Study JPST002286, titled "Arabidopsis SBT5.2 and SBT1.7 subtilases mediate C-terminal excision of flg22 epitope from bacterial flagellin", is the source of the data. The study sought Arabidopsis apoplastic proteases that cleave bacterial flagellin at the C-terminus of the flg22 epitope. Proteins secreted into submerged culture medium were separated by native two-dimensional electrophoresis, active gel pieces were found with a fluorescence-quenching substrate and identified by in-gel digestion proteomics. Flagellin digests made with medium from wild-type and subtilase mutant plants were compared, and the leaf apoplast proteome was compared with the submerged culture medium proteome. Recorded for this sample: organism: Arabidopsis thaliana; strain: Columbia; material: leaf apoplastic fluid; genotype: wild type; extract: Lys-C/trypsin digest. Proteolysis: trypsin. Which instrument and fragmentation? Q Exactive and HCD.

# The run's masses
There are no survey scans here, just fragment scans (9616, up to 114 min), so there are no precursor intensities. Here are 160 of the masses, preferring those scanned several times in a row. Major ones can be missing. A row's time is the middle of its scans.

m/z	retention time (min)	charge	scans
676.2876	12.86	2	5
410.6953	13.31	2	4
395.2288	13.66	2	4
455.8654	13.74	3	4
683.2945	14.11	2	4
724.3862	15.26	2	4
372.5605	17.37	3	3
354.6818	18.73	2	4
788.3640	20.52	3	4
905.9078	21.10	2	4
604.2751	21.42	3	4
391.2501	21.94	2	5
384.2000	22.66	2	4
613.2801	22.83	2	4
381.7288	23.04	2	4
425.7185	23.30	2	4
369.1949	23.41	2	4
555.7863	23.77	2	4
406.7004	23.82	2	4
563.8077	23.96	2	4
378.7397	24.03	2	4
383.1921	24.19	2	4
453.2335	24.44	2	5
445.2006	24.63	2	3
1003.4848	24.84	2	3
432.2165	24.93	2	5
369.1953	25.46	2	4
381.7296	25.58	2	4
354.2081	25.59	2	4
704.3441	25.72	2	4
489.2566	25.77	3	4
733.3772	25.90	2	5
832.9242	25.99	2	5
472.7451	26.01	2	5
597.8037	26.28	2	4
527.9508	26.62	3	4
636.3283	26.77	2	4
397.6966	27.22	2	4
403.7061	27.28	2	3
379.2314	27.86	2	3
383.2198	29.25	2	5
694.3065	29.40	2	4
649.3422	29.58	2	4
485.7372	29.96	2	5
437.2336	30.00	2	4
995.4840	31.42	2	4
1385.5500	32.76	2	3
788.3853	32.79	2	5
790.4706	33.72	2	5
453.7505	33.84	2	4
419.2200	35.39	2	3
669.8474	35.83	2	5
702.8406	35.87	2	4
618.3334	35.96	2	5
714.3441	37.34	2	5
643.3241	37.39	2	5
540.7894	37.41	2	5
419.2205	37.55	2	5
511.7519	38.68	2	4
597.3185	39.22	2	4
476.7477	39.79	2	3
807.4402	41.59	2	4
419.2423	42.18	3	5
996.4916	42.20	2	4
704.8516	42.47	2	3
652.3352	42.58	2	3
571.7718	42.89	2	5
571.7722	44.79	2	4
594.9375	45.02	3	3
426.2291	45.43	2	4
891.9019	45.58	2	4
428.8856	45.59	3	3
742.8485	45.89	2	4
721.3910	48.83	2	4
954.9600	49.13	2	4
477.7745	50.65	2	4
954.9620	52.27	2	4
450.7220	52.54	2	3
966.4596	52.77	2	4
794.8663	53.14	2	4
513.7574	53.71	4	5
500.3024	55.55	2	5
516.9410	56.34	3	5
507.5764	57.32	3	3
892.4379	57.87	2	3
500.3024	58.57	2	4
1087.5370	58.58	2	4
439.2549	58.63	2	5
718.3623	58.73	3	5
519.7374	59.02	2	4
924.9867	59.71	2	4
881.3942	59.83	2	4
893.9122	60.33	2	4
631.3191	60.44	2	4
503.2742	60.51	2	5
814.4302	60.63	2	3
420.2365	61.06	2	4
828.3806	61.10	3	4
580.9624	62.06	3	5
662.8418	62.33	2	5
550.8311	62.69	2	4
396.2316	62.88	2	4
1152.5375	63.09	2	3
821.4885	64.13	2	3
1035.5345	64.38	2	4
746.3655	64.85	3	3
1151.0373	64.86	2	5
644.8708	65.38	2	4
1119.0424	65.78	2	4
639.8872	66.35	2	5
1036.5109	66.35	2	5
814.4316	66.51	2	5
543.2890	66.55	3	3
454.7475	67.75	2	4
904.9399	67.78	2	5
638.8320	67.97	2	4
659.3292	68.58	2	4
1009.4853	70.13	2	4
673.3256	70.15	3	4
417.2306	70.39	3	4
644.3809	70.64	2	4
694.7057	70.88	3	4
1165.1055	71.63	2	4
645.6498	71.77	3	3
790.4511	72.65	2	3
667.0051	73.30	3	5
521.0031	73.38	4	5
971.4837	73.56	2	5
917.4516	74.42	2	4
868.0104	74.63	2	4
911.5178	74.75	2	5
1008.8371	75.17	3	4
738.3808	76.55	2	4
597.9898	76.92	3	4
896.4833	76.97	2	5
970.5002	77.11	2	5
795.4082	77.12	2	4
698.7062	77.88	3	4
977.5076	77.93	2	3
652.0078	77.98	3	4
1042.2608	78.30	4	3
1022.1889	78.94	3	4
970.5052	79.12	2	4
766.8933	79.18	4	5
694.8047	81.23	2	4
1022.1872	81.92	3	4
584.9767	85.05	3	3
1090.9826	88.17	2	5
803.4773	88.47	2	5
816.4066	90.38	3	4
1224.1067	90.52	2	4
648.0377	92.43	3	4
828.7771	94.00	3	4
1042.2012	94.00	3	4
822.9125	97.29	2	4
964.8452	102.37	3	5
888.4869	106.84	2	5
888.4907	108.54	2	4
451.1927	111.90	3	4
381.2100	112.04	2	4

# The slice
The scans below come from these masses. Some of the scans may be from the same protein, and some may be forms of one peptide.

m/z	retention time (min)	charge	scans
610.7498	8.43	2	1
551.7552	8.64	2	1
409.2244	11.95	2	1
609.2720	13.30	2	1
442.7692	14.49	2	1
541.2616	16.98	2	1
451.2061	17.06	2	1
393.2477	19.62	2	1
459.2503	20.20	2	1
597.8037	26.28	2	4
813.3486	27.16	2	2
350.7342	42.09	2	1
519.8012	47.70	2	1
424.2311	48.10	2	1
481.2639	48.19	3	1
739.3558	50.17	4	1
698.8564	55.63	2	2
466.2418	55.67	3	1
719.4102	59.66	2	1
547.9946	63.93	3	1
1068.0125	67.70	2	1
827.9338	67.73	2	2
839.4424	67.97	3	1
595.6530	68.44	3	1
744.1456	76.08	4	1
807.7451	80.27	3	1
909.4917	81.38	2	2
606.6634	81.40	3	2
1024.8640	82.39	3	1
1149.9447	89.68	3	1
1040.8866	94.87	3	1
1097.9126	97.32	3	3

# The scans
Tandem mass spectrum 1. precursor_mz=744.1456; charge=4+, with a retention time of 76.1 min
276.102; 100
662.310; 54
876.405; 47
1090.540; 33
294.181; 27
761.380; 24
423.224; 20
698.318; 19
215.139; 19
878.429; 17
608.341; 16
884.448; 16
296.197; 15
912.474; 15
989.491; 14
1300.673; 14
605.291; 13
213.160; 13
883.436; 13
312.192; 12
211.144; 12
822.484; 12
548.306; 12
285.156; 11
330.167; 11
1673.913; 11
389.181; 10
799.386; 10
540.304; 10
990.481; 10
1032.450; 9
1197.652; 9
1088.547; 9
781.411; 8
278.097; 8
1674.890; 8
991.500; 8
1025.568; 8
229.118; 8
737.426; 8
Proposed sequence: LSLYTALGGIRPSAC(cam)LPITIDVGTNNEK
Posterior probability: 90%
From: NADP-dependent malic enzyme 2 (NADP-ME2, Q9LYG3, Arabidopsis thaliana) (or a close relative)
Annotated peaks:
- 605.291: y5
- 662.310: y6
- 761.380: y7
- 876.405: y8
- 989.491: y9
- 1090.540: y10
- 1300.673: y12
- 1673.913: b16
- 296.197: b3-18
- 294.181: internal PIT-18
- 312.192: internal PIT
- 330.167: internal TID
- 540.304: internal PITID

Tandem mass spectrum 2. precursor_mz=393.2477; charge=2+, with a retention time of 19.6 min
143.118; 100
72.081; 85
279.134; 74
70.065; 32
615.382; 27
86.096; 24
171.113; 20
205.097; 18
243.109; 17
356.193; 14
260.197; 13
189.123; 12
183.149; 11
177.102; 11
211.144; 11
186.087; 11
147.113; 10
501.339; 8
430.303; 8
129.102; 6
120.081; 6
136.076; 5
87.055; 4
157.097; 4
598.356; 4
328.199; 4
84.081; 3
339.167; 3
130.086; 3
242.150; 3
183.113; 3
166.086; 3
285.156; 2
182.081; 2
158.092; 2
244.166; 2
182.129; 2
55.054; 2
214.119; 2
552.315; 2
Proposed sequence: AVNAGLLK
Posterior probability: 99%
From: Ferredoxin-dependent glutamate synthase 1, chloroplastic/mitochondrial (GLU1, Q9ZNZ7, Arabidopsis thaliana)
Annotated peaks:
- 147.113: y1
- 260.197: y2
- 430.303: y4
- 501.339: y5
- 615.382: y6
- 171.113: b2
- 285.156: b3
- 356.193: b4
- 129.102: y1-18
- 130.086: y1-17
- 598.356: y6-17
- 339.167: b4-17
- 143.118: a2
- 328.199: a4
- 158.092: internal NA-28
- 186.087: internal NA
- 214.119: internal VN
- 242.150: internal AGL
- 243.109: internal NAG
- 72.081: imm(V)
- 84.081: imm(K-17)
- 86.096: imm(L/I)
- 87.055: imm(N)

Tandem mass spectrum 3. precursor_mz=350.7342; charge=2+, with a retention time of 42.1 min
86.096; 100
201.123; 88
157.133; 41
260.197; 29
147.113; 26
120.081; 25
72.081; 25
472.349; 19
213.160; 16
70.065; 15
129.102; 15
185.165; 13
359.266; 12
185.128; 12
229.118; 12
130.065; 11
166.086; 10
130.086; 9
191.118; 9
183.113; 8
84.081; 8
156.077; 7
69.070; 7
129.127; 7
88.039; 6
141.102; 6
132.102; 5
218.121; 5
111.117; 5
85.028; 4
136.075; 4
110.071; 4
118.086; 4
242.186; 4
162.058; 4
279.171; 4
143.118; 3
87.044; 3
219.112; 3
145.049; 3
Proposed sequence: not identified

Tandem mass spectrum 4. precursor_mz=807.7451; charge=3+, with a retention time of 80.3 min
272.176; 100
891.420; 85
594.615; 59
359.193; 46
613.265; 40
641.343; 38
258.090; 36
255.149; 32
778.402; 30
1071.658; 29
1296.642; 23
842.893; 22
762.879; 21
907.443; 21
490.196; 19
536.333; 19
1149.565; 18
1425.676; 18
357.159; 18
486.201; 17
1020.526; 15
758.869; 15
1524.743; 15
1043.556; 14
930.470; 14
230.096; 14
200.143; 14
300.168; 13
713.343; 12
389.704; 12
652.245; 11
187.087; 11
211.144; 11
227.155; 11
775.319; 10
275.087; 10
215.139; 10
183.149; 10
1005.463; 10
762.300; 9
Proposed sequence: QEGLVLLADEVYQENVYVPDK
Posterior probability: 60%
Next best: none of these, probability 40%
From: Alanine aminotransferase 1, mitochondrial (ALAAT1, F4I7I0, Arabidopsis thaliana) (or a close relative), if the peptide is right
Annotated peaks:
- 359.193: y3
- 891.420: y15^2

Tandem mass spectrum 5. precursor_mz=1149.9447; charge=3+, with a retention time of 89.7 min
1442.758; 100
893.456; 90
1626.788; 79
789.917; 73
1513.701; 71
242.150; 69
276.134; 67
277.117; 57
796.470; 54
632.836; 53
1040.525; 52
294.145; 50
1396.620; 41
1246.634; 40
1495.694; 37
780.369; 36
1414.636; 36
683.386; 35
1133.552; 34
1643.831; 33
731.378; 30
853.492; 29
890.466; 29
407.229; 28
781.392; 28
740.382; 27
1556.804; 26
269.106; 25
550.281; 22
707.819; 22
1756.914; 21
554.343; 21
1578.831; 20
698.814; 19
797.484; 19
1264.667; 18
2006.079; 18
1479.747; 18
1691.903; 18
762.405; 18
Proposed sequence: RGNILELGPENASQVILSNPVLNEGALEELMK
Posterior probability: 90%
From: Ferredoxin-dependent glutamate synthase 1, chloroplastic/mitochondrial (GLU1, Q9ZNZ7, Arabidopsis thaliana)
Annotated peaks:
- 762.405: y6
- 890.466: y8
- 1133.552: y10
- 1246.634: y11
- 1442.758: y13
- 1556.804: y14
- 1643.831: y15
- 1756.914: y16
- 554.343: b5
- 683.386: b6
- 796.470: b7
- 853.492: b8
- 1264.667: b12
- 632.836: b12^2
- 1479.747: b14
- 740.382: b14^2
- 1578.831: b15
- 789.917: b15^2
- 1691.903: b16
- 2006.079: b19
- 1626.788: y15-17
- 731.378: b14-18^2
- 242.150: internal GAL

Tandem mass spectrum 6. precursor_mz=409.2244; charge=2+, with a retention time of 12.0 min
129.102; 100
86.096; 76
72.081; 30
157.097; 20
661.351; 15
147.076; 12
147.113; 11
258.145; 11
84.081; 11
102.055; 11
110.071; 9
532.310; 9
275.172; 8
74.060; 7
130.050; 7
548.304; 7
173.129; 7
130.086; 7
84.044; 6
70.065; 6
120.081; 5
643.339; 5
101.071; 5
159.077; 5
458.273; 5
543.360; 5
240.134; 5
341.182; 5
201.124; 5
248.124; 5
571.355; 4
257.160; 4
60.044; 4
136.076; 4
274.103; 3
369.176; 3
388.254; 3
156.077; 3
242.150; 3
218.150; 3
Proposed sequence: GVEGSLQK
Posterior probability: 99%
From: Ferredoxin-dependent glutamate synthase 1, chloroplastic/mitochondrial (GLU1, Q9ZNZ7, Arabidopsis thaliana)
Annotated peaks:
- 147.113: y1
- 275.172: y2
- 388.254: y3
- 532.310: y5
- 661.351: y6
- 157.097: b2
- 130.086: y1-17
- 257.160: y2-18
- 643.339: y6-18
- 129.102: a2
- 258.145: a3
- 173.129: internal SL-28
- 201.124: internal SL
- 242.150: internal LQ
- 274.103: internal EGS
- 60.044: imm(S)
- 72.081: imm(V)
- 84.044: imm(E-18)
- 84.081: imm(K-17)
- 86.096: imm(L/I)
- 101.071: imm(Q)
- 102.055: imm(E)

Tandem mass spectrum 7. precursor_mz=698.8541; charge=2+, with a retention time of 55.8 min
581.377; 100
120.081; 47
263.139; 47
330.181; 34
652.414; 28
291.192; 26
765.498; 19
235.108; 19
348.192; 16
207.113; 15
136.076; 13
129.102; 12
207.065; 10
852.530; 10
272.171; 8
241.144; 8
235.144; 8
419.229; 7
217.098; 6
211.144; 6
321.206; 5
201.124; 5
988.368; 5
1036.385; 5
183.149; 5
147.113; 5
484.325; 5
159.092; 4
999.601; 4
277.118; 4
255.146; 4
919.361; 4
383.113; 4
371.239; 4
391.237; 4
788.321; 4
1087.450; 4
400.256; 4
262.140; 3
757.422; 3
Proposed sequence: KFDNELGALFDK
Posterior probability: 60%
Next best: none of these, probability 40%
From: Cysteine-rich repeat secretory protein 55 (CRRSP55, Q9LV60, Arabidopsis thaliana), if the peptide is right
Annotated peaks:
- 147.113: y1
- 262.140: y2
- 129.102: y1-18
- 120.081: imm(F)

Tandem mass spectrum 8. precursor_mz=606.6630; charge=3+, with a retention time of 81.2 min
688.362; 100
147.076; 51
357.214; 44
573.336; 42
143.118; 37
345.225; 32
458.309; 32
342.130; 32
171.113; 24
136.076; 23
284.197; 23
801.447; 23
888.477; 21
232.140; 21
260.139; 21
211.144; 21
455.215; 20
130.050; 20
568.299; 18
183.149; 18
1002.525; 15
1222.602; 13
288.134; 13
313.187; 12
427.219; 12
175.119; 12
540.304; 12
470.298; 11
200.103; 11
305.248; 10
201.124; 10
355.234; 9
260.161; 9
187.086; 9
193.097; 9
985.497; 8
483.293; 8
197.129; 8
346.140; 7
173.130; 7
Proposed sequence: GILAQLGYNSLDDIIGR
Posterior probability: 99%
From: Ferredoxin-dependent glutamate synthase 1, chloroplastic/mitochondrial (GLU1, Q9ZNZ7, Arabidopsis thaliana)
Annotated peaks:
- 175.119: y1
- 232.140: y2
- 345.225: y3
- 458.309: y4
- 573.336: y5
- 688.362: y6
- 801.447: y7
- 888.477: y8
- 1002.525: y9
- 1222.602: y11
- 171.113: b2
- 284.197: b3
- 355.234: b4
- 483.293: b5
- 985.497: y9-17
- 143.118: a2
- 173.130: internal SL-28
- 200.103: internal AQ
- 201.124: internal SL
- 313.187: internal LAQ
- 136.076: imm(Y)

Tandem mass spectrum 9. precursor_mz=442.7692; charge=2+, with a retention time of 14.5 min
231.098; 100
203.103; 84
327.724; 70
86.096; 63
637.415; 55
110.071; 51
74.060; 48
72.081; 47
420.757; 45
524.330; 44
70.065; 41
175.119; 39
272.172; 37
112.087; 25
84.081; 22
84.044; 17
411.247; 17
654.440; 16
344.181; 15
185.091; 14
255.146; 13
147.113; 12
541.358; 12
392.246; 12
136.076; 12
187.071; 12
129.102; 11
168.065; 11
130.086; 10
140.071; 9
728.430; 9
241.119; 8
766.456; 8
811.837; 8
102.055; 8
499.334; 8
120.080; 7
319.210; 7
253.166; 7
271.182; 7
Proposed sequence: TELLRPR
Posterior probability: 80%
Next best: none of these, probability 20%
From: Ferredoxin-dependent glutamate synthase 1, chloroplastic/mitochondrial (GLU1, Q9ZNZ7, Arabidopsis thaliana), if the peptide is right
Annotated peaks:
- 175.119: y1
- 272.172: y2
- 541.358: y4
- 271.182: y4^2
- 654.440: y5
- 327.724: y5^2
- 392.246: y6^2
- 231.098: b2
- 344.181: b3
- 255.146: y2-17
- 411.247: y3-17
- 524.330: y4-17
- 637.415: y5-17
- 319.210: y5-17^2
- 766.456: y6-17
- 74.060: a1
- 203.103: a2
- 70.065: imm(P)
- 84.044: imm(E-18)
- 86.096: imm(L/I)
- 102.055: imm(E)
- 112.087: imm(R-17)

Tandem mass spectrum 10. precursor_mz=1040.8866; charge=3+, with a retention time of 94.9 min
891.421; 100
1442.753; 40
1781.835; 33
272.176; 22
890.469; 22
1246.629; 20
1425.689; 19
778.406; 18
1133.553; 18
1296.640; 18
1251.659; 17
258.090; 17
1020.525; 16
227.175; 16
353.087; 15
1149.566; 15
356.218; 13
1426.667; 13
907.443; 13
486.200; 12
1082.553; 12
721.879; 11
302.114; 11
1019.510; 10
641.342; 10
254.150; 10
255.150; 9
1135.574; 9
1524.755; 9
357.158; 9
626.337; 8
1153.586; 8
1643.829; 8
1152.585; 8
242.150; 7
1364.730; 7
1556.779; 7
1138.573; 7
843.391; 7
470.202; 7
Compared with scan 5, the neutral mass is about 327.17 Da lighter. Shared peaks include that scan's y8, y10, y11, y13, y14 and y15. Shifted by that mass: that scan's b5 to 227.175 (b2 here), b6 to 356.218 (b3 here), b14 to 1152.585 (b11 here), b15 to 1251.659 (b12 here), b16 to 1364.730 (b13 here).
Proposed sequence: ILELGPENASQVILSNPVLNEGALEELMK
Posterior probability: 90%
From: Ferredoxin-dependent glutamate synthase 1, chloroplastic/mitochondrial (GLU1, Q9ZNZ7, Arabidopsis thaliana)
Annotated peaks:
- 890.469: y8
- 1019.510: y9
- 1133.553: y10
- 1246.629: y11
- 1442.753: y13
- 721.879: y13^2
- 1556.779: y14
- 1643.829: y15
- 227.175: b2
- 356.218: b3
- 1152.585: b11
- 1251.659: b12
- 1364.730: b13
- 1135.574: b11-17
- 242.150: internal GAL
- 1153.586: b11 isotope

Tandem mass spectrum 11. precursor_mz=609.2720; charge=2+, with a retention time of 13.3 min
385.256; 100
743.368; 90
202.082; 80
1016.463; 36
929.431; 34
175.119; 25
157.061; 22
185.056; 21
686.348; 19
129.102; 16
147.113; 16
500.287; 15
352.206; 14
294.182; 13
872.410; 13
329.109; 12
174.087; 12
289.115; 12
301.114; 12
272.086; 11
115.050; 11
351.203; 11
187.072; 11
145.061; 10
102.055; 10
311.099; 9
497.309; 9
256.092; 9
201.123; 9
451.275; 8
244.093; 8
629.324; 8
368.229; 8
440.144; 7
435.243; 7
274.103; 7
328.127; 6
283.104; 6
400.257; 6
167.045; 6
Proposed sequence: SNSGEGGEDPIR
Posterior probability: 99%
From: Ferredoxin-dependent glutamate synthase 1, chloroplastic/mitochondrial (GLU1, Q9ZNZ7, Arabidopsis thaliana) (or a close relative)
Annotated peaks:
- 175.119: y1
- 385.256: y3
- 500.287: y4
- 629.324: y5
- 686.348: y6
- 743.368: y7
- 872.410: y8
- 929.431: y9
- 1016.463: y10
- 202.082: b2
- 289.115: b3
- 368.229: y3-17
- 185.056: b2-17
- 272.086: b3-17
- 328.127: b4-18
- 329.109: b4-17
- 174.087: a2
- 115.050: internal GG
- 145.061: internal SG
- 187.072: internal GE
- 244.093: internal GEG
- 256.092: internal SGE-18
- 274.103: internal SGE
- 301.114: internal GEGG
- 102.055: imm(E)

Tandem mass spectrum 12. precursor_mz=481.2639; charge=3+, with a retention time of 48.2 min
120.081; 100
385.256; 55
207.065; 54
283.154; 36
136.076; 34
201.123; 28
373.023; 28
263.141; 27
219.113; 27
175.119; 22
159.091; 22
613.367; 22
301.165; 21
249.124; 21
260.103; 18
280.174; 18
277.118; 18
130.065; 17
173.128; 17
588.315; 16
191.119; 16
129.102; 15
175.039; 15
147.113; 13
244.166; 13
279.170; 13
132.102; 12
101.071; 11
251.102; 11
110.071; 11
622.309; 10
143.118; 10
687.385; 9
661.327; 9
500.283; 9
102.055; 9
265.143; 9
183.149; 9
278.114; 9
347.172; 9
Proposed sequence: FAQVTNPAIDPLR
Posterior probability: 99%
From: Ferredoxin-dependent glutamate synthase 1, chloroplastic/mitochondrial (GLU1, Q9ZNZ7, Arabidopsis thaliana) (or a close relative)
Annotated peaks:
- 175.119: y1
- 385.256: y3
- 500.283: y4
- 613.367: y5
- 219.113: b2
- 347.172: b3
- 661.327: b6
- 191.119: a2
- 101.071: imm(Q)
- 120.081: imm(F)

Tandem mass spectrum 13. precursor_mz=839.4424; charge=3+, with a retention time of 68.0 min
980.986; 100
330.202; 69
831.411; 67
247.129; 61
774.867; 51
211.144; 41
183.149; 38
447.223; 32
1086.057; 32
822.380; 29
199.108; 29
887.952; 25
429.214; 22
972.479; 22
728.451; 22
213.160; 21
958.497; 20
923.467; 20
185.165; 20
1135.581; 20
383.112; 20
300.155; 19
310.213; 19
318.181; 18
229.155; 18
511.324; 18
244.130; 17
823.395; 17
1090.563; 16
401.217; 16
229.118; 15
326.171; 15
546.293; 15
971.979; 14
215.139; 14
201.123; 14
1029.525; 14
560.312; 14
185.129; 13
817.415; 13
Proposed sequence: KQEVHTNGPVLDDDILADPLVID
Posterior probability: 45%
Next best: KQEVHTNGPVLDDDIIADPLVID, probability 45%
From: Ferredoxin-dependent glutamate synthase 1, chloroplastic/mitochondrial (GLU1, Q9ZNZ7, Arabidopsis thaliana)
Annotated peaks, taking the likeliest candidate:
- 247.129: y2
- 1090.563: b10
- 774.867: b14^2
- 831.411: b15^2
- 887.952: b16^2
- 923.467: b17^2
- 980.986: b18^2
- 1086.057: b20^2
- 1135.581: b21^2
- 229.118: y2-18
- 971.979: b18-18^2
- 972.479: b18-17^2
- 183.149: internal PL-28
- 185.129: internal LA
- 185.165: internal VL-28
- 211.144: internal PL
- 213.160: internal VL
- 300.155: internal LAD
- 310.213: internal PVL
- 326.171: internal DPL

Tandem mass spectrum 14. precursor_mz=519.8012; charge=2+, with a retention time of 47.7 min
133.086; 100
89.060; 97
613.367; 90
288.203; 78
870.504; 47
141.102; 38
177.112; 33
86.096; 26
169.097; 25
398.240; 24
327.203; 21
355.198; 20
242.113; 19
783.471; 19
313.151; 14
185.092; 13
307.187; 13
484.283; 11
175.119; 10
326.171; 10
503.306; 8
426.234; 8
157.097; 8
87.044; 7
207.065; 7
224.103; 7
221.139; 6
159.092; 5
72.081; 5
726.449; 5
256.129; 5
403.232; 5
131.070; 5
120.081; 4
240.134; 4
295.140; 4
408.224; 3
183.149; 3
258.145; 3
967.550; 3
Proposed sequence: APSGLPIDLR
Posterior probability: 99%
From: Enoyl-[acyl-carrier-protein] reductase [NADH], chloroplastic (MOD1, Q9SLA8, Arabidopsis thaliana)
Annotated peaks:
- 175.119: y1
- 288.203: y2
- 403.232: y3
- 613.367: y5
- 307.187: y5^2
- 726.449: y6
- 783.471: y7
- 870.504: y8
- 967.550: y9
- 484.283: y9^2
- 169.097: b2
- 256.129: b3
- 313.151: b4
- 426.234: b5
- 295.140: b4-18
- 408.224: b5-18
- 141.102: a2
- 398.240: a5
- 157.097: internal PS-28
- 185.092: internal PS
- 224.103: internal PSG-18
- 240.134: internal SGL-18
- 242.113: internal PSG
- 258.145: internal SGL
- 326.171: internal PID
- 355.198: internal PSGL
- 86.096: imm(L/I)

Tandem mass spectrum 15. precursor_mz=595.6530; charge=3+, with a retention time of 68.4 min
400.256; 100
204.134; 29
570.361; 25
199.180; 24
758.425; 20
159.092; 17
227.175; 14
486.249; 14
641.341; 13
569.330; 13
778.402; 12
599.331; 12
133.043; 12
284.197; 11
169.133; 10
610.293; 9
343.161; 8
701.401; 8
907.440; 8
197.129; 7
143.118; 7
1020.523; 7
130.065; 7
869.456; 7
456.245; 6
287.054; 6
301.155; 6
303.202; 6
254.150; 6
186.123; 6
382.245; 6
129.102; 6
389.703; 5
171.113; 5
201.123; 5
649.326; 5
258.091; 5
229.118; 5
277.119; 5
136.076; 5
Proposed sequence: ILGLGDLGC(cam)QGMGIPVGK
Posterior probability: 99%
From: NADP-dependent malic enzyme 2 (NADP-ME2, Q9LYG3, Arabidopsis thaliana) (or a close relative)
Annotated peaks:
- 204.134: y2
- 303.202: y3
- 400.256: y4
- 570.361: y6
- 701.401: y7
- 758.425: y8
- 227.175: b2
- 284.197: b3
- 569.330: b6
- 129.102: y1-18
- 186.123: y2-18
- 382.245: y4-18
- 869.456: y9-17
- 199.180: a2
- 143.118: internal LG-28
- 169.133: internal PV-28
- 171.113: internal LG
- 197.129: internal PV
- 201.123: internal DL-28
- 229.118: internal DL
- 254.150: internal PVG
- 343.161: internal GLGD
- 133.043: imm(C(cam))

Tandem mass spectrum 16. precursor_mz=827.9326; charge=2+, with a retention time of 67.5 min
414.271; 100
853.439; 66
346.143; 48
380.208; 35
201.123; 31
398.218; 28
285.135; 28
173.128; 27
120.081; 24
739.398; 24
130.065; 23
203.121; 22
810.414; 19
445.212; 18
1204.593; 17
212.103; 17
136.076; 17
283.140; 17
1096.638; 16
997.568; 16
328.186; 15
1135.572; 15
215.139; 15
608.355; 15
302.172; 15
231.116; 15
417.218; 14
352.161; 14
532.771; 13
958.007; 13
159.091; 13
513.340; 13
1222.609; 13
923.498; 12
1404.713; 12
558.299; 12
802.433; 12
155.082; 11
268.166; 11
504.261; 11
Proposed sequence: HFLPIMNPGGASISLT
Posterior probability: 99%
From: Enoyl-[acyl-carrier-protein] reductase [NADH], chloroplastic (MOD1, Q9SLA8, Arabidopsis thaliana)
Annotated peaks:
- 802.433: y9
- 285.135: b2
- 398.218: b3
- 608.355: b5
- 739.398: b6
- 853.439: b7
- 504.261: b9^2
- 532.771: b10^2
- 1135.572: b11
- 1222.609: b12
- 215.139: y2-18
- 302.172: y3-18
- 380.208: b3-18
- 1204.593: b12-18
- 1404.713: b14-18
- 212.103: internal PGG
- 283.140: internal PGGA
- 120.081: imm(F)

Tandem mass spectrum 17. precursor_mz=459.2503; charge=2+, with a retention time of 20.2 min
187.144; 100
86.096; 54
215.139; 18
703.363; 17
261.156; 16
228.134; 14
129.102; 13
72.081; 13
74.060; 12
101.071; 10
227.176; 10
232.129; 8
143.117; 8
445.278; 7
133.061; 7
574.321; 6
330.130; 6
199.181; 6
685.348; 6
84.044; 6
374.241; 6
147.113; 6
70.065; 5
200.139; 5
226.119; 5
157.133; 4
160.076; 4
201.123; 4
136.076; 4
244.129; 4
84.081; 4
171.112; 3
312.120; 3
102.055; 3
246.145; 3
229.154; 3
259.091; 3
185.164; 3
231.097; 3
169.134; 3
Proposed sequence: TLEEALNK
Posterior probability: 99%
From: Alanine aminotransferase 1, mitochondrial (ALAAT1, F4I7I0, Arabidopsis thaliana)
Annotated peaks:
- 147.113: y1
- 261.156: y2
- 374.241: y3
- 445.278: y4
- 574.321: y5
- 703.363: y6
- 215.139: b2
- 129.102: y1-18
- 244.129: y2-17
- 685.348: y6-18
- 74.060: a1
- 187.144: a2
- 200.139: internal LN-28
- 228.134: internal LN
- 231.097: internal EE-28
- 259.091: internal EE
- 312.120: internal EEA-18
- 330.130: internal EEA
- 84.044: imm(E-18)
- 84.081: imm(K-17)
- 86.096: imm(L/I)
- 102.055: imm(E)

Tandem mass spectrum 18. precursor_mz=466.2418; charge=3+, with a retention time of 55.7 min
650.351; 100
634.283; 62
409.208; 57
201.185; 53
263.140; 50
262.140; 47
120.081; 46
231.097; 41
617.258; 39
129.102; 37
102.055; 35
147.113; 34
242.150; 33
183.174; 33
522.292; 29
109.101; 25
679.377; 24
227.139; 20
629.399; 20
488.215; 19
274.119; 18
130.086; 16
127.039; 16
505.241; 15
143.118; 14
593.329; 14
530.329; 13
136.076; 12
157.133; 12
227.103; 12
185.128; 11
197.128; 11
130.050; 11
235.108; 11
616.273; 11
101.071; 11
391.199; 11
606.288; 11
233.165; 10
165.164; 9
Proposed sequence: KFDNELGALFDK
Posterior probability: 99%
From: Cysteine-rich repeat secretory protein 55 (CRRSP55, Q9LV60, Arabidopsis thaliana)
Annotated peaks:
- 147.113: y1
- 262.140: y2
- 409.208: y3
- 522.292: y4
- 593.329: y5
- 650.351: y6
- 391.199: b3
- 505.241: b4
- 634.283: b5
- 129.102: y1-18
- 130.086: y1-17
- 488.215: b4-17
- 616.273: b5-18
- 617.258: b5-17
- 606.288: a5
- 157.133: internal AL-28
- 185.128: internal AL
- 242.150: internal LGA
- 102.055: imm(E)
- 120.081: imm(F)

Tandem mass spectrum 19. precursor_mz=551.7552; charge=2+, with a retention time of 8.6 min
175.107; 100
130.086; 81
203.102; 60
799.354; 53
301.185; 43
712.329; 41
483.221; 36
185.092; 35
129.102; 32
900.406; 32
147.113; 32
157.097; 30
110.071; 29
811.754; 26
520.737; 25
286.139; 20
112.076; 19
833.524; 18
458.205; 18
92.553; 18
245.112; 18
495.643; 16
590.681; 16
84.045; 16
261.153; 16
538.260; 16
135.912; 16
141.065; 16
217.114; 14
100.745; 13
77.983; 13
Proposed sequence: TTTSSSYNNK
Posterior probability: 99%
From: Cysteine-rich repeat secretory protein 55 (CRRSP55, Q9LV60, Arabidopsis thaliana)
Annotated peaks:
- 147.113: y1
- 261.153: y2
- 538.260: y4
- 712.329: y6
- 799.354: y7
- 900.406: y8
- 203.102: b2
- 129.102: y1-18
- 130.086: y1-17
- 185.092: b2-18
- 286.139: b3-18
- 175.107: a2

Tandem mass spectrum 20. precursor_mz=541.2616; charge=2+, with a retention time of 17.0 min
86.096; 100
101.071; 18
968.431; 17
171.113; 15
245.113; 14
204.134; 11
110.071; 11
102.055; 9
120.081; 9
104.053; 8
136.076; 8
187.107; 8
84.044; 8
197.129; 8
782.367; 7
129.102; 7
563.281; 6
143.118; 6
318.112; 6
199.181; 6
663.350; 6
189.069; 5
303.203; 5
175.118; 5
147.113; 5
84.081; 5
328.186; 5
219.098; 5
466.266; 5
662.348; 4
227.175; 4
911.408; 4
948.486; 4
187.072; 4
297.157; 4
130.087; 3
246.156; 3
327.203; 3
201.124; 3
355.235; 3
Proposed sequence: IGESNDYVGK
Posterior probability: 99%
From: Ferredoxin-dependent glutamate synthase 1, chloroplastic/mitochondrial (GLU1, Q9ZNZ7, Arabidopsis thaliana)
Annotated peaks:
- 147.113: y1
- 204.134: y2
- 303.203: y3
- 466.266: y4
- 782.367: y7
- 911.408: y8
- 968.431: y9
- 171.113: b2
- 129.102: y1-18
- 130.087: y1-17
- 187.107: y2-17
- 563.281: y5-18
- 143.118: a2
- 187.072: internal GE
- 84.044: imm(E-18)
- 84.081: imm(K-17)
- 86.096: imm(L/I)
- 102.055: imm(E)
- 136.076: imm(Y)

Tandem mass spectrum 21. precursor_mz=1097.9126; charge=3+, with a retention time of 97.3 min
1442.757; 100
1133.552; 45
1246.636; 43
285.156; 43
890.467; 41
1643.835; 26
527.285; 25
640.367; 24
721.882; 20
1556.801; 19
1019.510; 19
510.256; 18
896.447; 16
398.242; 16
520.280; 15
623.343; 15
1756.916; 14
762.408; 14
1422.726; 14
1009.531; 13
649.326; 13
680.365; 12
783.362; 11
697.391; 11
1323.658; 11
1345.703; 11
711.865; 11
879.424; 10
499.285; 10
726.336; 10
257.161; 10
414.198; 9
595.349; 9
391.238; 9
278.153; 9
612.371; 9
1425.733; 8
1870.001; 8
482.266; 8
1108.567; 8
Compared with scan 5, the neutral mass is about 156.10 Da lighter. Recurring here: that scan's y6, y8, y10, y11, y13, y14, y15 and y16. Shifted by that mass: scan 5's b5 to 398.242 (b4 here), b6 to 527.285 (b5 here), b7 to 640.367 (b6 here), b8 to 697.391 (b7 here), b12 to 1108.567 (b11 here).
Proposed sequence: GNILELGPENASQVILSNPVLNEGALEELMK
Posterior probability: 99%
From: Ferredoxin-dependent glutamate synthase 1, chloroplastic/mitochondrial (GLU1, Q9ZNZ7, Arabidopsis thaliana)
Annotated peaks:
- 278.153: y2
- 391.238: y3
- 520.280: y4
- 649.326: y5
- 762.408: y6
- 890.467: y8
- 1019.510: y9
- 510.256: y9^2
- 1133.552: y10
- 1246.636: y11
- 1345.703: y12
- 1442.757: y13
- 721.882: y13^2
- 1556.801: y14
- 1643.835: y15
- 1756.916: y16
- 1870.001: y17
- 285.156: b3
- 398.242: b4
- 527.285: b5
- 640.367: b6
- 697.391: b7
- 1108.567: b11
- 1323.658: b13
- 1422.726: b14
- 1425.733: y13-17
- 623.343: b6-17
- 680.365: b7-17
- 257.161: a3
- 499.285: a5
- 612.371: a6
- 414.198: internal LNEG

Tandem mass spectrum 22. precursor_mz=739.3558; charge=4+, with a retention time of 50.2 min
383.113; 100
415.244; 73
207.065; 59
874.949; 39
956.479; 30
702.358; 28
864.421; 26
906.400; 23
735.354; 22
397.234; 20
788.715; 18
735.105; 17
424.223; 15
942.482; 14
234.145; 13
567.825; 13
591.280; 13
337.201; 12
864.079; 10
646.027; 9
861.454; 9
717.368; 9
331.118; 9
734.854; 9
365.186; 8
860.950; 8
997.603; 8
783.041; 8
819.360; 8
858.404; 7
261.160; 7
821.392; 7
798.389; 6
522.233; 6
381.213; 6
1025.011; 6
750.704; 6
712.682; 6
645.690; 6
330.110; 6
Proposed sequence: RLENFGFIQFRPGGEYHSNNPEMSK
Posterior probability: 90%
From: Ferredoxin-dependent glutamate synthase 1, chloroplastic/mitochondrial (GLU1, Q9ZNZ7, Arabidopsis thaliana)
Annotated peaks:
- 234.145: y2
- 365.186: y3
- 591.280: y5
- 819.360: y7
- 906.400: y8
- 522.233: y9^2
- 717.368: b6
- 874.949: b15^2
- 956.479: b16^2
- 1025.011: b17^2
- 712.682: b18^3
- 750.704: b19^3
- 788.715: b20^3
- 864.079: b22^3
- 734.854: precursor-18^4
- 735.105: precursor-17^4
- 735.354: precursor-17^4 isotope

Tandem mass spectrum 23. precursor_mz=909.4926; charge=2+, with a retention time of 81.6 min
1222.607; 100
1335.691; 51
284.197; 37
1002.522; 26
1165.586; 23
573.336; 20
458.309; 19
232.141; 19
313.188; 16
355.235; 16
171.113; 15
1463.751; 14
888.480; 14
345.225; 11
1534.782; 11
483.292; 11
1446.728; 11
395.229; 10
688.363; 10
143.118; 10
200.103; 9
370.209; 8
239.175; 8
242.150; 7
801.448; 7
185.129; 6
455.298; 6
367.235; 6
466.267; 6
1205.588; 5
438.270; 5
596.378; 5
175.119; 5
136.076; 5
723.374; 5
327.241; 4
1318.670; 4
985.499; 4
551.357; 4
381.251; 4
Same neutral mass as scan 8, at another charge and at about the same time. Recurring here: scan 8's y3, y4, y5, y6, y7, y8, y9 and y11.
Proposed sequence: GILAQLGYNSLDDIIGR
Posterior probability: 99%
From: Ferredoxin-dependent glutamate synthase 1, chloroplastic/mitochondrial (GLU1, Q9ZNZ7, Arabidopsis thaliana)
Annotated peaks:
- 175.119: y1
- 232.141: y2
- 345.225: y3
- 458.309: y4
- 573.336: y5
- 688.363: y6
- 801.448: y7
- 888.480: y8
- 1002.522: y9
- 1165.586: y10
- 1222.607: y11
- 1335.691: y12
- 1463.751: y13
- 1534.782: y14
- 171.113: b2
- 284.197: b3
- 355.235: b4
- 483.292: b5
- 596.378: b6
- 985.499: y9-17
- 1205.588: y11-17
- 1318.670: y12-17
- 1446.728: y13-17
- 723.374: y13-18^2
- 466.267: b5-17
- 143.118: a2
- 327.241: a4
- 455.298: a5
- 185.129: internal LA
- 200.103: internal AQ
- 242.150: internal QL
- 313.188: internal LAQ
- 370.209: internal AQLG
- 136.076: imm(Y)

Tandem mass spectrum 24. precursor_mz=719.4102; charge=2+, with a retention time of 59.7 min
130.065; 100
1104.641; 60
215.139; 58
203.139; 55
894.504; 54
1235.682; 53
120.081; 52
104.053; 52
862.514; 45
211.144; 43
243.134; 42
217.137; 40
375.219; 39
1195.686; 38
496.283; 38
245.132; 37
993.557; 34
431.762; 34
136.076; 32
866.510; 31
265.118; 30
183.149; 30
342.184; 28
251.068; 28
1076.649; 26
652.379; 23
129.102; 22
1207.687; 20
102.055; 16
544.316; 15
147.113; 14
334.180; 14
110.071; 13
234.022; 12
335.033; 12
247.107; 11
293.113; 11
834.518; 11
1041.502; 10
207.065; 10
Proposed sequence: LEPTRPSIPIMLA
Posterior probability: 85%
Next best: none of these, probability 15%
From: Ferredoxin-dependent glutamate synthase 1, chloroplastic/mitochondrial (GLU1, Q9ZNZ7, Arabidopsis thaliana)
Annotated peaks:
- 203.139: y2
- 334.180: y3
- 544.316: y5
- 1195.686: y11
- 243.134: b2
- 894.504: b8
- 496.283: b9^2
- 1104.641: b10
- 1235.682: b11
- 215.139: a2
- 866.510: a8
- 1076.649: a10
- 1207.687: a11
- 342.184: internal PIM
- 652.379: internal PTRPSI
- 102.055: imm(E)
- 104.053: imm(M)

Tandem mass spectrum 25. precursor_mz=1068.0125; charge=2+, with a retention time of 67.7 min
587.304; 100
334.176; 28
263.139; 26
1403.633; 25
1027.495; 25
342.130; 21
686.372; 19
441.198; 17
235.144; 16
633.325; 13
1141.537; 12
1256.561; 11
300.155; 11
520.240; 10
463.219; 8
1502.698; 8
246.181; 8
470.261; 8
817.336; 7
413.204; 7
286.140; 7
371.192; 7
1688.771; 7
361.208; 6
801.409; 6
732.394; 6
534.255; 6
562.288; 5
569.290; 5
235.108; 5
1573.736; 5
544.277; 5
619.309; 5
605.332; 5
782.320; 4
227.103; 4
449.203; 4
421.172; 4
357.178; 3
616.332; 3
Proposed sequence: VYALDAVFDNPEDVPEDVK
Posterior probability: 99%
From: Enoyl-[acyl-carrier-protein] reductase [NADH], chloroplastic (MOD1, Q9SLA8, Arabidopsis thaliana)
Annotated peaks:
- 246.181: y2
- 361.208: y3
- 587.304: y5
- 686.372: y6
- 1027.495: y9
- 1141.537: y10
- 1256.561: y11
- 1403.633: y12
- 1502.698: y13
- 1573.736: y14
- 1688.771: y15
- 263.139: b2
- 334.176: b3
- 562.288: b5
- 633.325: b6
- 732.394: b7
- 569.290: y5-18
- 544.277: b5-18
- 235.144: a2
- 605.332: a6
- 227.103: internal PE
- 235.108: internal YA
- 286.140: internal DAV
- 300.155: internal ALD
- 342.130: internal PED
- 371.192: internal ALDA
- 441.198: internal PEDV
- 463.219: internal YALD

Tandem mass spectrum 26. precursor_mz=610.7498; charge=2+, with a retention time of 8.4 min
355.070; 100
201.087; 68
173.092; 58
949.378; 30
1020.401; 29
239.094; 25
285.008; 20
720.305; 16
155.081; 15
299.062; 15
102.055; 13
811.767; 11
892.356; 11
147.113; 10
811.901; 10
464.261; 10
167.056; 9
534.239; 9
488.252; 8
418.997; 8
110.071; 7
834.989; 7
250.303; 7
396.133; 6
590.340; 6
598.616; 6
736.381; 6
Proposed sequence: AEAGGDGEEEEK
Posterior probability: 99%
From: Protein MET1, chloroplastic (MET1, Q94BS2, Arabidopsis thaliana)
Annotated peaks:
- 147.113: y1
- 534.239: y4
- 720.305: y6
- 892.356: y8
- 949.378: y9
- 1020.401: y10
- 201.087: b2
- 173.092: a2
- 102.055: imm(E)

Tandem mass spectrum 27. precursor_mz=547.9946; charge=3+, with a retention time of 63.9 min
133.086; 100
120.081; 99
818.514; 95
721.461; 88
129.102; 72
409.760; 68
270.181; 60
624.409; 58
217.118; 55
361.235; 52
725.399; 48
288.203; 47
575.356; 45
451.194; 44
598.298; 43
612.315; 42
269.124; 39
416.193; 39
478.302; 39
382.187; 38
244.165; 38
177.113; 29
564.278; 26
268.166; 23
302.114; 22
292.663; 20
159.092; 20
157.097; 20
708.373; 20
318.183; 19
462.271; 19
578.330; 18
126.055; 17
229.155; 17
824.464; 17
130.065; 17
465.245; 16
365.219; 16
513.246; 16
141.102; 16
Proposed sequence: FPGNPVLVPPPGILPK
Posterior probability: 99%
From: Acid beta-fructofuranosidase 4, vacuolar (BFRUCT4, Q39041, Arabidopsis thaliana)
Annotated peaks:
- 244.165: y2
- 624.409: y6
- 721.461: y7
- 361.235: y7^2
- 818.514: y8
- 409.760: y8^2
- 416.193: b4
- 513.246: b5
- 612.315: b6
- 725.399: b7
- 824.464: b8
- 129.102: y1-18
- 708.373: b7-17
- 268.166: internal PGI
- 269.124: internal PGN
- 365.219: internal PPGI
- 462.271: internal PPPGI
- 465.245: internal PGNPV
- 478.302: internal PPGIL
- 575.356: internal PPPGIL
- 578.330: internal PGNPVL
- 120.081: imm(F)

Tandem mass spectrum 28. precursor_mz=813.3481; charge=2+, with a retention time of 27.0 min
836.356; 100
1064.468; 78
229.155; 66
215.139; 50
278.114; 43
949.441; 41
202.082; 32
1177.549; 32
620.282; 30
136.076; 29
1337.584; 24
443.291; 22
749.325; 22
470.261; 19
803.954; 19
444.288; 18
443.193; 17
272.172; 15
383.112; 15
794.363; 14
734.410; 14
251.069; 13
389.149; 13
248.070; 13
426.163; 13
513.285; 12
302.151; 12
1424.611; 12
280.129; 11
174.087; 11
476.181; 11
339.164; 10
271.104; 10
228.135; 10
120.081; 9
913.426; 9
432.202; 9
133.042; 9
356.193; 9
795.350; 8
Proposed sequence: NSSC(cam)LDISESTC(cam)PR
Posterior probability: 99%
From: Probable thionin-2.4 (At1g66100, Q9C8D6, Arabidopsis thaliana)
Annotated peaks:
- 272.172: y2
- 432.202: y3
- 620.282: y5
- 749.325: y6
- 836.356: y7
- 949.441: y8
- 1064.468: y9
- 1177.549: y10
- 1337.584: y11
- 1424.611: y12
- 202.082: b2
- 271.104: b3-18
- 174.087: a2
- 248.070: internal SC(cam)
- 389.149: internal C(cam)LD
- 476.181: internal SC(cam)LD
- 133.042: imm(C(cam))

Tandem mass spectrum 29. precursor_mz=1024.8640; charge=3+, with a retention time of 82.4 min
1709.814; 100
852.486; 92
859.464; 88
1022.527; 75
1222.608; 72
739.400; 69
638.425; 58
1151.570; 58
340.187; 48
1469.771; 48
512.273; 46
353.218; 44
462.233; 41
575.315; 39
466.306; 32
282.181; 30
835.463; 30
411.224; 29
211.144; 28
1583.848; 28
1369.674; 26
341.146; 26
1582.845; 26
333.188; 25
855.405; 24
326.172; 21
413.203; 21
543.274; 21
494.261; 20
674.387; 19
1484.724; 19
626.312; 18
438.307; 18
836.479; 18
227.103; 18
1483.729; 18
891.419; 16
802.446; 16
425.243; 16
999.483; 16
Proposed sequence: SPVEVNLIPIEATPENFAEYGQVIEASR
Posterior probability: 90%
From: a variant or close relative of Ureidoglycolate hydrolase (At2g35810, A0A654EZ82, Arabidopsis thaliana)
Annotated peaks:
- 333.188: y3
- 462.233: y4
- 575.315: y5
- 674.387: y6
- 802.446: y7
- 859.464: y8
- 1022.527: y9
- 1151.570: y10
- 1222.608: y11
- 1369.674: y12
- 1483.729: y13
- 1709.814: y15
- 855.405: y15^2
- 413.203: b4
- 512.273: b5
- 626.312: b6
- 739.400: b7
- 852.486: b8
- 494.261: b5-18
- 835.463: b8-17
- 211.144: internal IP
- 227.103: internal PE
- 326.172: internal PVE
- 340.187: internal PIE
- 341.146: internal PEN
- 411.224: internal PIEA
- 425.243: internal PVEV
- 1484.724: y13 isotope

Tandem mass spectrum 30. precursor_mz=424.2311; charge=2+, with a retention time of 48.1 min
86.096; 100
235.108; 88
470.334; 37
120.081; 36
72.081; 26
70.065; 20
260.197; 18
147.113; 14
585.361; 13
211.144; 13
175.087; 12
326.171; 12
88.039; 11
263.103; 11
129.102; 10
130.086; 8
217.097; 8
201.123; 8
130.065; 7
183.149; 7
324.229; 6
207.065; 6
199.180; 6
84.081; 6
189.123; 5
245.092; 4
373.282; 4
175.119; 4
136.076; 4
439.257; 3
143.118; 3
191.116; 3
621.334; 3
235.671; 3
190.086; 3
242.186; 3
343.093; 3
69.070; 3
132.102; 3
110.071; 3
Proposed sequence: DFDPLLK
Posterior probability: 98%
From: Protein MET1, chloroplastic (MET1, Q94BS2, Arabidopsis thaliana)
Annotated peaks:
- 147.113: y1
- 260.197: y2
- 373.282: y3
- 470.334: y4
- 235.671: y4^2
- 585.361: y5
- 263.103: b2
- 129.102: y1-18
- 130.086: y1-17
- 242.186: y2-18
- 245.092: b2-18
- 88.039: a1
- 235.108: a2
- 183.149: internal PL-28
- 211.144: internal PL
- 324.229: internal PLL
- 326.171: internal DPL
- 439.257: internal DPLL
- 70.065: imm(P)
- 84.081: imm(K-17)
- 86.096: imm(L/I)
- 120.081: imm(F)

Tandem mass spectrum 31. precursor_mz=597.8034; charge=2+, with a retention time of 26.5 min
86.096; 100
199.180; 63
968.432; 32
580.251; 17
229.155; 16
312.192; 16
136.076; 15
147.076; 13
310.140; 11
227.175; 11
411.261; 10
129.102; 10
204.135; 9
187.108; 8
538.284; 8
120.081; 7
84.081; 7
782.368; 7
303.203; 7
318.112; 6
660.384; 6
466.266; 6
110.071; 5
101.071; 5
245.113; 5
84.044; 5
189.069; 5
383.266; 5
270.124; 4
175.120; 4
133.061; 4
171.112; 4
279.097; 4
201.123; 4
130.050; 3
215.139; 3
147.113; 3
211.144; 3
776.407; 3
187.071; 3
Against scan 20, the neutral mass is about 113.08 Da heavier. Recurring here: scan 20's y1, y2, y3, y4, y7 and y9.
Proposed sequence: LIGESNDYVGK
Posterior probability: 99%
From: Ferredoxin-dependent glutamate synthase 1, chloroplastic/mitochondrial (GLU1, Q9ZNZ7, Arabidopsis thaliana)
Annotated peaks:
- 147.113: y1
- 204.135: y2
- 303.203: y3
- 466.266: y4
- 782.368: y7
- 968.432: y9
- 227.175: b2
- 129.102: y1-18
- 187.108: y2-17
- 199.180: a2
- 171.112: internal IG
- 187.071: internal GE
- 279.097: internal DY
- 84.044: imm(E-18)
- 84.081: imm(K-17)
- 86.096: imm(L/I)
- 136.076: imm(Y)

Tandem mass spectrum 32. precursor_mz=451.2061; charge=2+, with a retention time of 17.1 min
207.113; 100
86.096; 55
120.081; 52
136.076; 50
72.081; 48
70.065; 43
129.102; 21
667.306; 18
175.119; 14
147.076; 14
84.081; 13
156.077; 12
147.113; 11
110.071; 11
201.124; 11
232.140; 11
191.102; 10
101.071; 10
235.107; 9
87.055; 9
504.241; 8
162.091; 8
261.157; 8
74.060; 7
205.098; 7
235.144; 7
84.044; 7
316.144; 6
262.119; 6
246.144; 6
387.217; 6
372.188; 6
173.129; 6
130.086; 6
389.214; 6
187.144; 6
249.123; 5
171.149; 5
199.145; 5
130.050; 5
Proposed sequence: SFYDQNK
Posterior probability: 99%
From: Acid beta-fructofuranosidase 4, vacuolar (BFRUCT4, Q39041, Arabidopsis thaliana)
Annotated peaks:
- 147.113: y1
- 261.157: y2
- 389.214: y3
- 504.241: y4
- 667.306: y5
- 235.107: b2
- 129.102: y1-18
- 130.086: y1-17
- 372.188: y3-17
- 207.113: a2
- 84.044: imm(Q-17)
- 84.081: imm(K-17)
- 87.055: imm(N)
- 101.071: imm(Q)
- 120.081: imm(F)
- 136.076: imm(Y)

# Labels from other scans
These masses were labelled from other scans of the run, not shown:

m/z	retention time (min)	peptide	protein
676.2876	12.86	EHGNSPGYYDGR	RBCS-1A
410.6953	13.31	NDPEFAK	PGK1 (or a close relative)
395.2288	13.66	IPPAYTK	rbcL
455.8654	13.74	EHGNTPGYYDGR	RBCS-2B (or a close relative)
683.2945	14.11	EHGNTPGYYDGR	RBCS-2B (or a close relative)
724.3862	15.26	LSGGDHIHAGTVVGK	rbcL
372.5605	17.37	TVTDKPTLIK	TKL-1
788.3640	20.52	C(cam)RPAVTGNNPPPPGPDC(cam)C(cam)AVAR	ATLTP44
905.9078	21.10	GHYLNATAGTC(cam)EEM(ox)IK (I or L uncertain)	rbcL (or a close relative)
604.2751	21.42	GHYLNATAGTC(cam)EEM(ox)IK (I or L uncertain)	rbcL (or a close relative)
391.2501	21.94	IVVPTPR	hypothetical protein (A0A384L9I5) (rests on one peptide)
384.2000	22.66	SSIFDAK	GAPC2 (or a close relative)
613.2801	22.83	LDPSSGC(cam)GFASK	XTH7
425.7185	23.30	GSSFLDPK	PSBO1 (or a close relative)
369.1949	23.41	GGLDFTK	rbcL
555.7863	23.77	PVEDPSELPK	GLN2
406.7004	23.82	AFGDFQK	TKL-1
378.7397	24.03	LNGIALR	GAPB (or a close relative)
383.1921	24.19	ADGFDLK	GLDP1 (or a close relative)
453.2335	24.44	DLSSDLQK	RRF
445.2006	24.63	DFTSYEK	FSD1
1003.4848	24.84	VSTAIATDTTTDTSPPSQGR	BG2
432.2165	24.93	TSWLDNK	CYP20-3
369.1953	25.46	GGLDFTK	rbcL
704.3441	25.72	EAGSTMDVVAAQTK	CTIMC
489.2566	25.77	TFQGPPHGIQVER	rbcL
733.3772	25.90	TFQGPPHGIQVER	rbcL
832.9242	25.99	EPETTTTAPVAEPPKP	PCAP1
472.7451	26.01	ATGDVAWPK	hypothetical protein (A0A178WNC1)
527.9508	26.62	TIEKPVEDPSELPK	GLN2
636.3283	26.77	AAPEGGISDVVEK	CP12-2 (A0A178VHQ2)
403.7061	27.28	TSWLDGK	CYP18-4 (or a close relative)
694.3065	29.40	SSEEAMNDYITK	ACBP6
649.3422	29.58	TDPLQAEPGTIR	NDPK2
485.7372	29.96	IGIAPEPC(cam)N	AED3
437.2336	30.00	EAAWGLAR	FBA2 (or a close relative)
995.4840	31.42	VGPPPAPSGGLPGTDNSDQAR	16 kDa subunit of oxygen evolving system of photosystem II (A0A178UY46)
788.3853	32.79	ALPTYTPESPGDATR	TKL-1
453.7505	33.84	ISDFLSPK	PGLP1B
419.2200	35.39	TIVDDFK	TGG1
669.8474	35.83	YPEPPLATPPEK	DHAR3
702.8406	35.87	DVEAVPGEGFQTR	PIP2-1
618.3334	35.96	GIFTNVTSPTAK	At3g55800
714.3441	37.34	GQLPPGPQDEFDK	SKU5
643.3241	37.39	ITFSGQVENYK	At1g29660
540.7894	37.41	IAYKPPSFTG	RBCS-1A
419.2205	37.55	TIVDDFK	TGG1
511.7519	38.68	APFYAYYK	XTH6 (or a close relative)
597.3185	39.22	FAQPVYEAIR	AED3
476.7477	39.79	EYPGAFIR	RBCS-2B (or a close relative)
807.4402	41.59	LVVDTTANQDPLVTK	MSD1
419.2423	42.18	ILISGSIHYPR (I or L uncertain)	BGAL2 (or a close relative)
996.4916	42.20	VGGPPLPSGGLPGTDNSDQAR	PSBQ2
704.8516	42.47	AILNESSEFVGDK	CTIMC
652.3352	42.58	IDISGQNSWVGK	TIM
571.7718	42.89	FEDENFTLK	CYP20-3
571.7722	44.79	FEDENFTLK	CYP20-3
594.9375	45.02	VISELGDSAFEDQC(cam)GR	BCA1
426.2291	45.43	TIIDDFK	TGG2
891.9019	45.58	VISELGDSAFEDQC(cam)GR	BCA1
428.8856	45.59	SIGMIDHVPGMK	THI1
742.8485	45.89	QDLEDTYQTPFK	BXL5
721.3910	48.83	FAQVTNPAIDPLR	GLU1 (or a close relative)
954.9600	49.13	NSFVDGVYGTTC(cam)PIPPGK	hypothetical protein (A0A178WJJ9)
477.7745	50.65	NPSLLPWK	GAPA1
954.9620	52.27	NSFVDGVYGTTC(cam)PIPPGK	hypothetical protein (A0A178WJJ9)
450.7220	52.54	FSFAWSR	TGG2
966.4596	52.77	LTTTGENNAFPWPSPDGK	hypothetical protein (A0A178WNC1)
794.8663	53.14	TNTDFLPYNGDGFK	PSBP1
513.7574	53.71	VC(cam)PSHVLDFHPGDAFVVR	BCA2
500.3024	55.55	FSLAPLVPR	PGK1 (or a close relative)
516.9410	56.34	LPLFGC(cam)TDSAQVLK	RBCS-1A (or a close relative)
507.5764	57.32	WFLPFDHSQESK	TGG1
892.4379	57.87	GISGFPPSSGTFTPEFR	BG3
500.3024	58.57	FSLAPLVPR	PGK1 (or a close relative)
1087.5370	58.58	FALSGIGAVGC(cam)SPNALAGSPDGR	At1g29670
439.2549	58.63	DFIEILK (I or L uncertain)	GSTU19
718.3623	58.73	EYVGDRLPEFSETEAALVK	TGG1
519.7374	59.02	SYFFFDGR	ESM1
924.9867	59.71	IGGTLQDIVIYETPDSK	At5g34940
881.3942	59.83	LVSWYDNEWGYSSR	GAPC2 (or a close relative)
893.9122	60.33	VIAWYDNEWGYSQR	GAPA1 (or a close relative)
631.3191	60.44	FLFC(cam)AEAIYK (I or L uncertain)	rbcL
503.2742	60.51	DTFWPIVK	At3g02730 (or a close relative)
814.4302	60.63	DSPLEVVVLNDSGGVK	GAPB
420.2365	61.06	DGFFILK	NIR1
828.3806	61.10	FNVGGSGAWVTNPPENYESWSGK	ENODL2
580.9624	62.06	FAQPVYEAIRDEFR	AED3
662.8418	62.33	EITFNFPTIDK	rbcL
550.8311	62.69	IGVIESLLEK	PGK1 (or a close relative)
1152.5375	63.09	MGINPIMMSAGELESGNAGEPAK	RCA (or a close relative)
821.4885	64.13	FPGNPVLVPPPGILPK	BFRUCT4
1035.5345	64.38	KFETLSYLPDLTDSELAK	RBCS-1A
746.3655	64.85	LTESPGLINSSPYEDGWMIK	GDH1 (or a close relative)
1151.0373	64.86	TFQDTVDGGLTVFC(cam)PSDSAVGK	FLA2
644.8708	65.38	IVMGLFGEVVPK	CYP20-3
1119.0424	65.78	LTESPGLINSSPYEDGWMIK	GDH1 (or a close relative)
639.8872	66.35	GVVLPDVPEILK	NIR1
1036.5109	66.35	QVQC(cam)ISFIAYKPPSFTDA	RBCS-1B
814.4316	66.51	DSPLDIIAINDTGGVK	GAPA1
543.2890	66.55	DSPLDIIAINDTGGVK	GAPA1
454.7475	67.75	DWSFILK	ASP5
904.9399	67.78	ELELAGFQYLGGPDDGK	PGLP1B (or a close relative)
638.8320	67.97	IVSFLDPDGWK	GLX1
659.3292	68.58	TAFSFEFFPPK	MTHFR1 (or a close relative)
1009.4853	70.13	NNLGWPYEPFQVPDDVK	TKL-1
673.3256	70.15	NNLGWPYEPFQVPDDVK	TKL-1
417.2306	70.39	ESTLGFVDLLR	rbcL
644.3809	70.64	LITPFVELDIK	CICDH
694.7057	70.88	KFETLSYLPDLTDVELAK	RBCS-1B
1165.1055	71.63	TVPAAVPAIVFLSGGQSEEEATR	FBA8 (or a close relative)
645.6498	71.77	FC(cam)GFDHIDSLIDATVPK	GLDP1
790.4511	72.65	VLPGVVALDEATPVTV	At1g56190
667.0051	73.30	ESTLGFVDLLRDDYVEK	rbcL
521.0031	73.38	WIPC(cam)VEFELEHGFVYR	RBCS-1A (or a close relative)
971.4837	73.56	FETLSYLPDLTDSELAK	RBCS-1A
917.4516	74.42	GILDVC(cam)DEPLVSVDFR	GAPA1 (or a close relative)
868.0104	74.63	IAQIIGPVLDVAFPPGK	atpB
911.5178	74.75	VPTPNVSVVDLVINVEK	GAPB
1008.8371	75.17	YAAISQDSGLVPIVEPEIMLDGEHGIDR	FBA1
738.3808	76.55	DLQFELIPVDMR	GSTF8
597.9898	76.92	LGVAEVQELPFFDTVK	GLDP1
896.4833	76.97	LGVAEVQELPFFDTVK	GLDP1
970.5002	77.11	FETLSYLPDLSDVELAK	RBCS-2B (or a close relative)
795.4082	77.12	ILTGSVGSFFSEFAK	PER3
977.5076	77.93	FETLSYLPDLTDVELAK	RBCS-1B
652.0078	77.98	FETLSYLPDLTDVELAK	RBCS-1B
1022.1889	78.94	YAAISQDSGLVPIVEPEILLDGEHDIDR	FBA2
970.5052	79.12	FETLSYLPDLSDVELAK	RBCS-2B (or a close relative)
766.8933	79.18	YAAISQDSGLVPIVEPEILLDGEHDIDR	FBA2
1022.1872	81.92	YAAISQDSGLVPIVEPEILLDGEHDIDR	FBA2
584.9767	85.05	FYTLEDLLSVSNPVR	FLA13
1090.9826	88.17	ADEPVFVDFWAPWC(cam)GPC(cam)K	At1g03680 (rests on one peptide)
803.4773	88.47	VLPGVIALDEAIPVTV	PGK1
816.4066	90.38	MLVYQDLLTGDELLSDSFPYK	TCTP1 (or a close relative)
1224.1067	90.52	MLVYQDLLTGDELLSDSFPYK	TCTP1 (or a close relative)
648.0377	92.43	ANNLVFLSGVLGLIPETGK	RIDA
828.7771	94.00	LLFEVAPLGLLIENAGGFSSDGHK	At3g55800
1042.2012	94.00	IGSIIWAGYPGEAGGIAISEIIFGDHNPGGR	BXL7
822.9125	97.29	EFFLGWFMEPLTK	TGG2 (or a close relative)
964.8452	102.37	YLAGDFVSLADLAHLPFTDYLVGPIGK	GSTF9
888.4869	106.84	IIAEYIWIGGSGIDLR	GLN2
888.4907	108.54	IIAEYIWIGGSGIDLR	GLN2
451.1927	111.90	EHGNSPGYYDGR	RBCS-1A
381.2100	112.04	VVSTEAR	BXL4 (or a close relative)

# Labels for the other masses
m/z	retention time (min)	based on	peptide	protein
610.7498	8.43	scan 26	AEAGGDGEEEEK	MET1
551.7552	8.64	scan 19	TTTSSSYNNK	CRRSP55
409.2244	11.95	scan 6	GVEGSLQK	GLU1
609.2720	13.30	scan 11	SNSGEGGEDPIR	GLU1 (or a close relative)
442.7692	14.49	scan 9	TELLRPR (uncertain)	GLU1, if the peptide is right
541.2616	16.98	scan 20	IGESNDYVGK	GLU1
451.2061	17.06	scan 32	SFYDQNK	BFRUCT4
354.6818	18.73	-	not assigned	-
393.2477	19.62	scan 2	AVNAGLLK	GLU1
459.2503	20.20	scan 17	TLEEALNK	ALAAT1
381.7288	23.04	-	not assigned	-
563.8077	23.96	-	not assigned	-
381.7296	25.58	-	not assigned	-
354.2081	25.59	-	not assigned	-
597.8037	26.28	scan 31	LIGESNDYVGK	GLU1
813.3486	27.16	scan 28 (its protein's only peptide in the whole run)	NSSC(cam)LDISESTC(cam)PR	At1g66100 (rests on one peptide)
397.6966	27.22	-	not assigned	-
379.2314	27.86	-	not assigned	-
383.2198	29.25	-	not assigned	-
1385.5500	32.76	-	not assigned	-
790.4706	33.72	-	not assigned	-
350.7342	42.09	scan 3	not assigned	-
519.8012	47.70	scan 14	APSGLPIDLR	MOD1
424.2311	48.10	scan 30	DFDPLLK	MET1
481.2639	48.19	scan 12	FAQVTNPAIDPLR	GLU1 (or a close relative)
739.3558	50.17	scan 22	RLENFGFIQFRPGGEYHSNNPEMSK	GLU1
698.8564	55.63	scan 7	KFDNELGALFDK (uncertain)	CRRSP55, if the peptide is right
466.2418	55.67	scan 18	KFDNELGALFDK	CRRSP55
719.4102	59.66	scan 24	LEPTRPSIPIMLA	GLU1
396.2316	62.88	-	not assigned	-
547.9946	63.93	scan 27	FPGNPVLVPPPGILPK	BFRUCT4
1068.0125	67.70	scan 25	VYALDAVFDNPEDVPEDVK	MOD1
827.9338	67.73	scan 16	HFLPIMNPGGASISLT	MOD1
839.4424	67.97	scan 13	KQEVHTNGPVLDDDILADPLVID (I or L uncertain)	GLU1
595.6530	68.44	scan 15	ILGLGDLGC(cam)QGMGIPVGK	NADP-ME2 (or a close relative)
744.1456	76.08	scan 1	LSLYTALGGIRPSAC(cam)LPITIDVGTNNEK	NADP-ME2 (or a close relative)
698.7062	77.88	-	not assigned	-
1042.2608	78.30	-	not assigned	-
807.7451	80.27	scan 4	QEGLVLLADEVYQENVYVPDK (uncertain)	ALAAT1 (or a close relative), if the peptide is right
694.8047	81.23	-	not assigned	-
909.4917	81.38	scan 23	GILAQLGYNSLDDIIGR	GLU1
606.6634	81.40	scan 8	GILAQLGYNSLDDIIGR	GLU1
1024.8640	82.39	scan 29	SPVEVNLIPIEATPENFAEYGQVIEASR	a variant or close relative of Ureidoglycolate hydrolase (A0A654EZ82)
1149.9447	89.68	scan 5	RGNILELGPENASQVILSNPVLNEGALEELMK	GLU1
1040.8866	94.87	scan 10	ILELGPENASQVILSNPVLNEGALEELMK	GLU1
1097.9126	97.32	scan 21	GNILELGPENASQVILSNPVLNEGALEELMK	GLU1

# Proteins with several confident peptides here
- Scans 1 and 15: 2 peptides of NADP-dependent malic enzyme 2 (NADP-ME2, Q9LYG3, Arabidopsis thaliana). These scans cover residues 190-235 of its 588 residues. Each could also come from a close relative.
- Scans 2, 5, 6, 8, 10, 11, 12, 13, 20, 21, 22, 23, 24 and 31: 13 peptides of Ferredoxin-dependent glutamate synthase 1, chloroplastic/mitochondrial (GLU1, Q9ZNZ7, Arabidopsis thaliana). These scans cover residues 608-620, 634-665, 683-690, 719-731, 816-823, 890-914, 1000-1011, 1283-1299, 1337-1359 and 1425-1435 of its 1622 residues. 2 of the peptides could also come from a close relative. Scan 9 may belong here too.
- Scans 14, 16 and 25: 3 peptides of Enoyl-[acyl-carrier-protein] reductase [NADH], chloroplastic (MOD1, Q9SLA8, Arabidopsis thaliana). These scans cover residues 84-93, 161-179 and 248-263 of its 390 residues.
- Scans 18 and 19: 2 peptides of Cysteine-rich repeat secretory protein 55 (CRRSP55, Q9LV60, Arabidopsis thaliana). These scans cover residues 62-71 and 151-162 of its 263 residues. Scan 7 may belong here too.
- Scans 26 and 30: 2 peptides of Protein MET1, chloroplastic (MET1, Q94BS2, Arabidopsis thaliana). These scans cover residues 74-85 and 305-311 of its 335 residues.
- Scans 27 and 32: 2 peptides of Acid beta-fructofuranosidase 4, vacuolar (BFRUCT4, Q39041, Arabidopsis thaliana). These scans cover residues 240-255 and 392-398 of its 664 residues.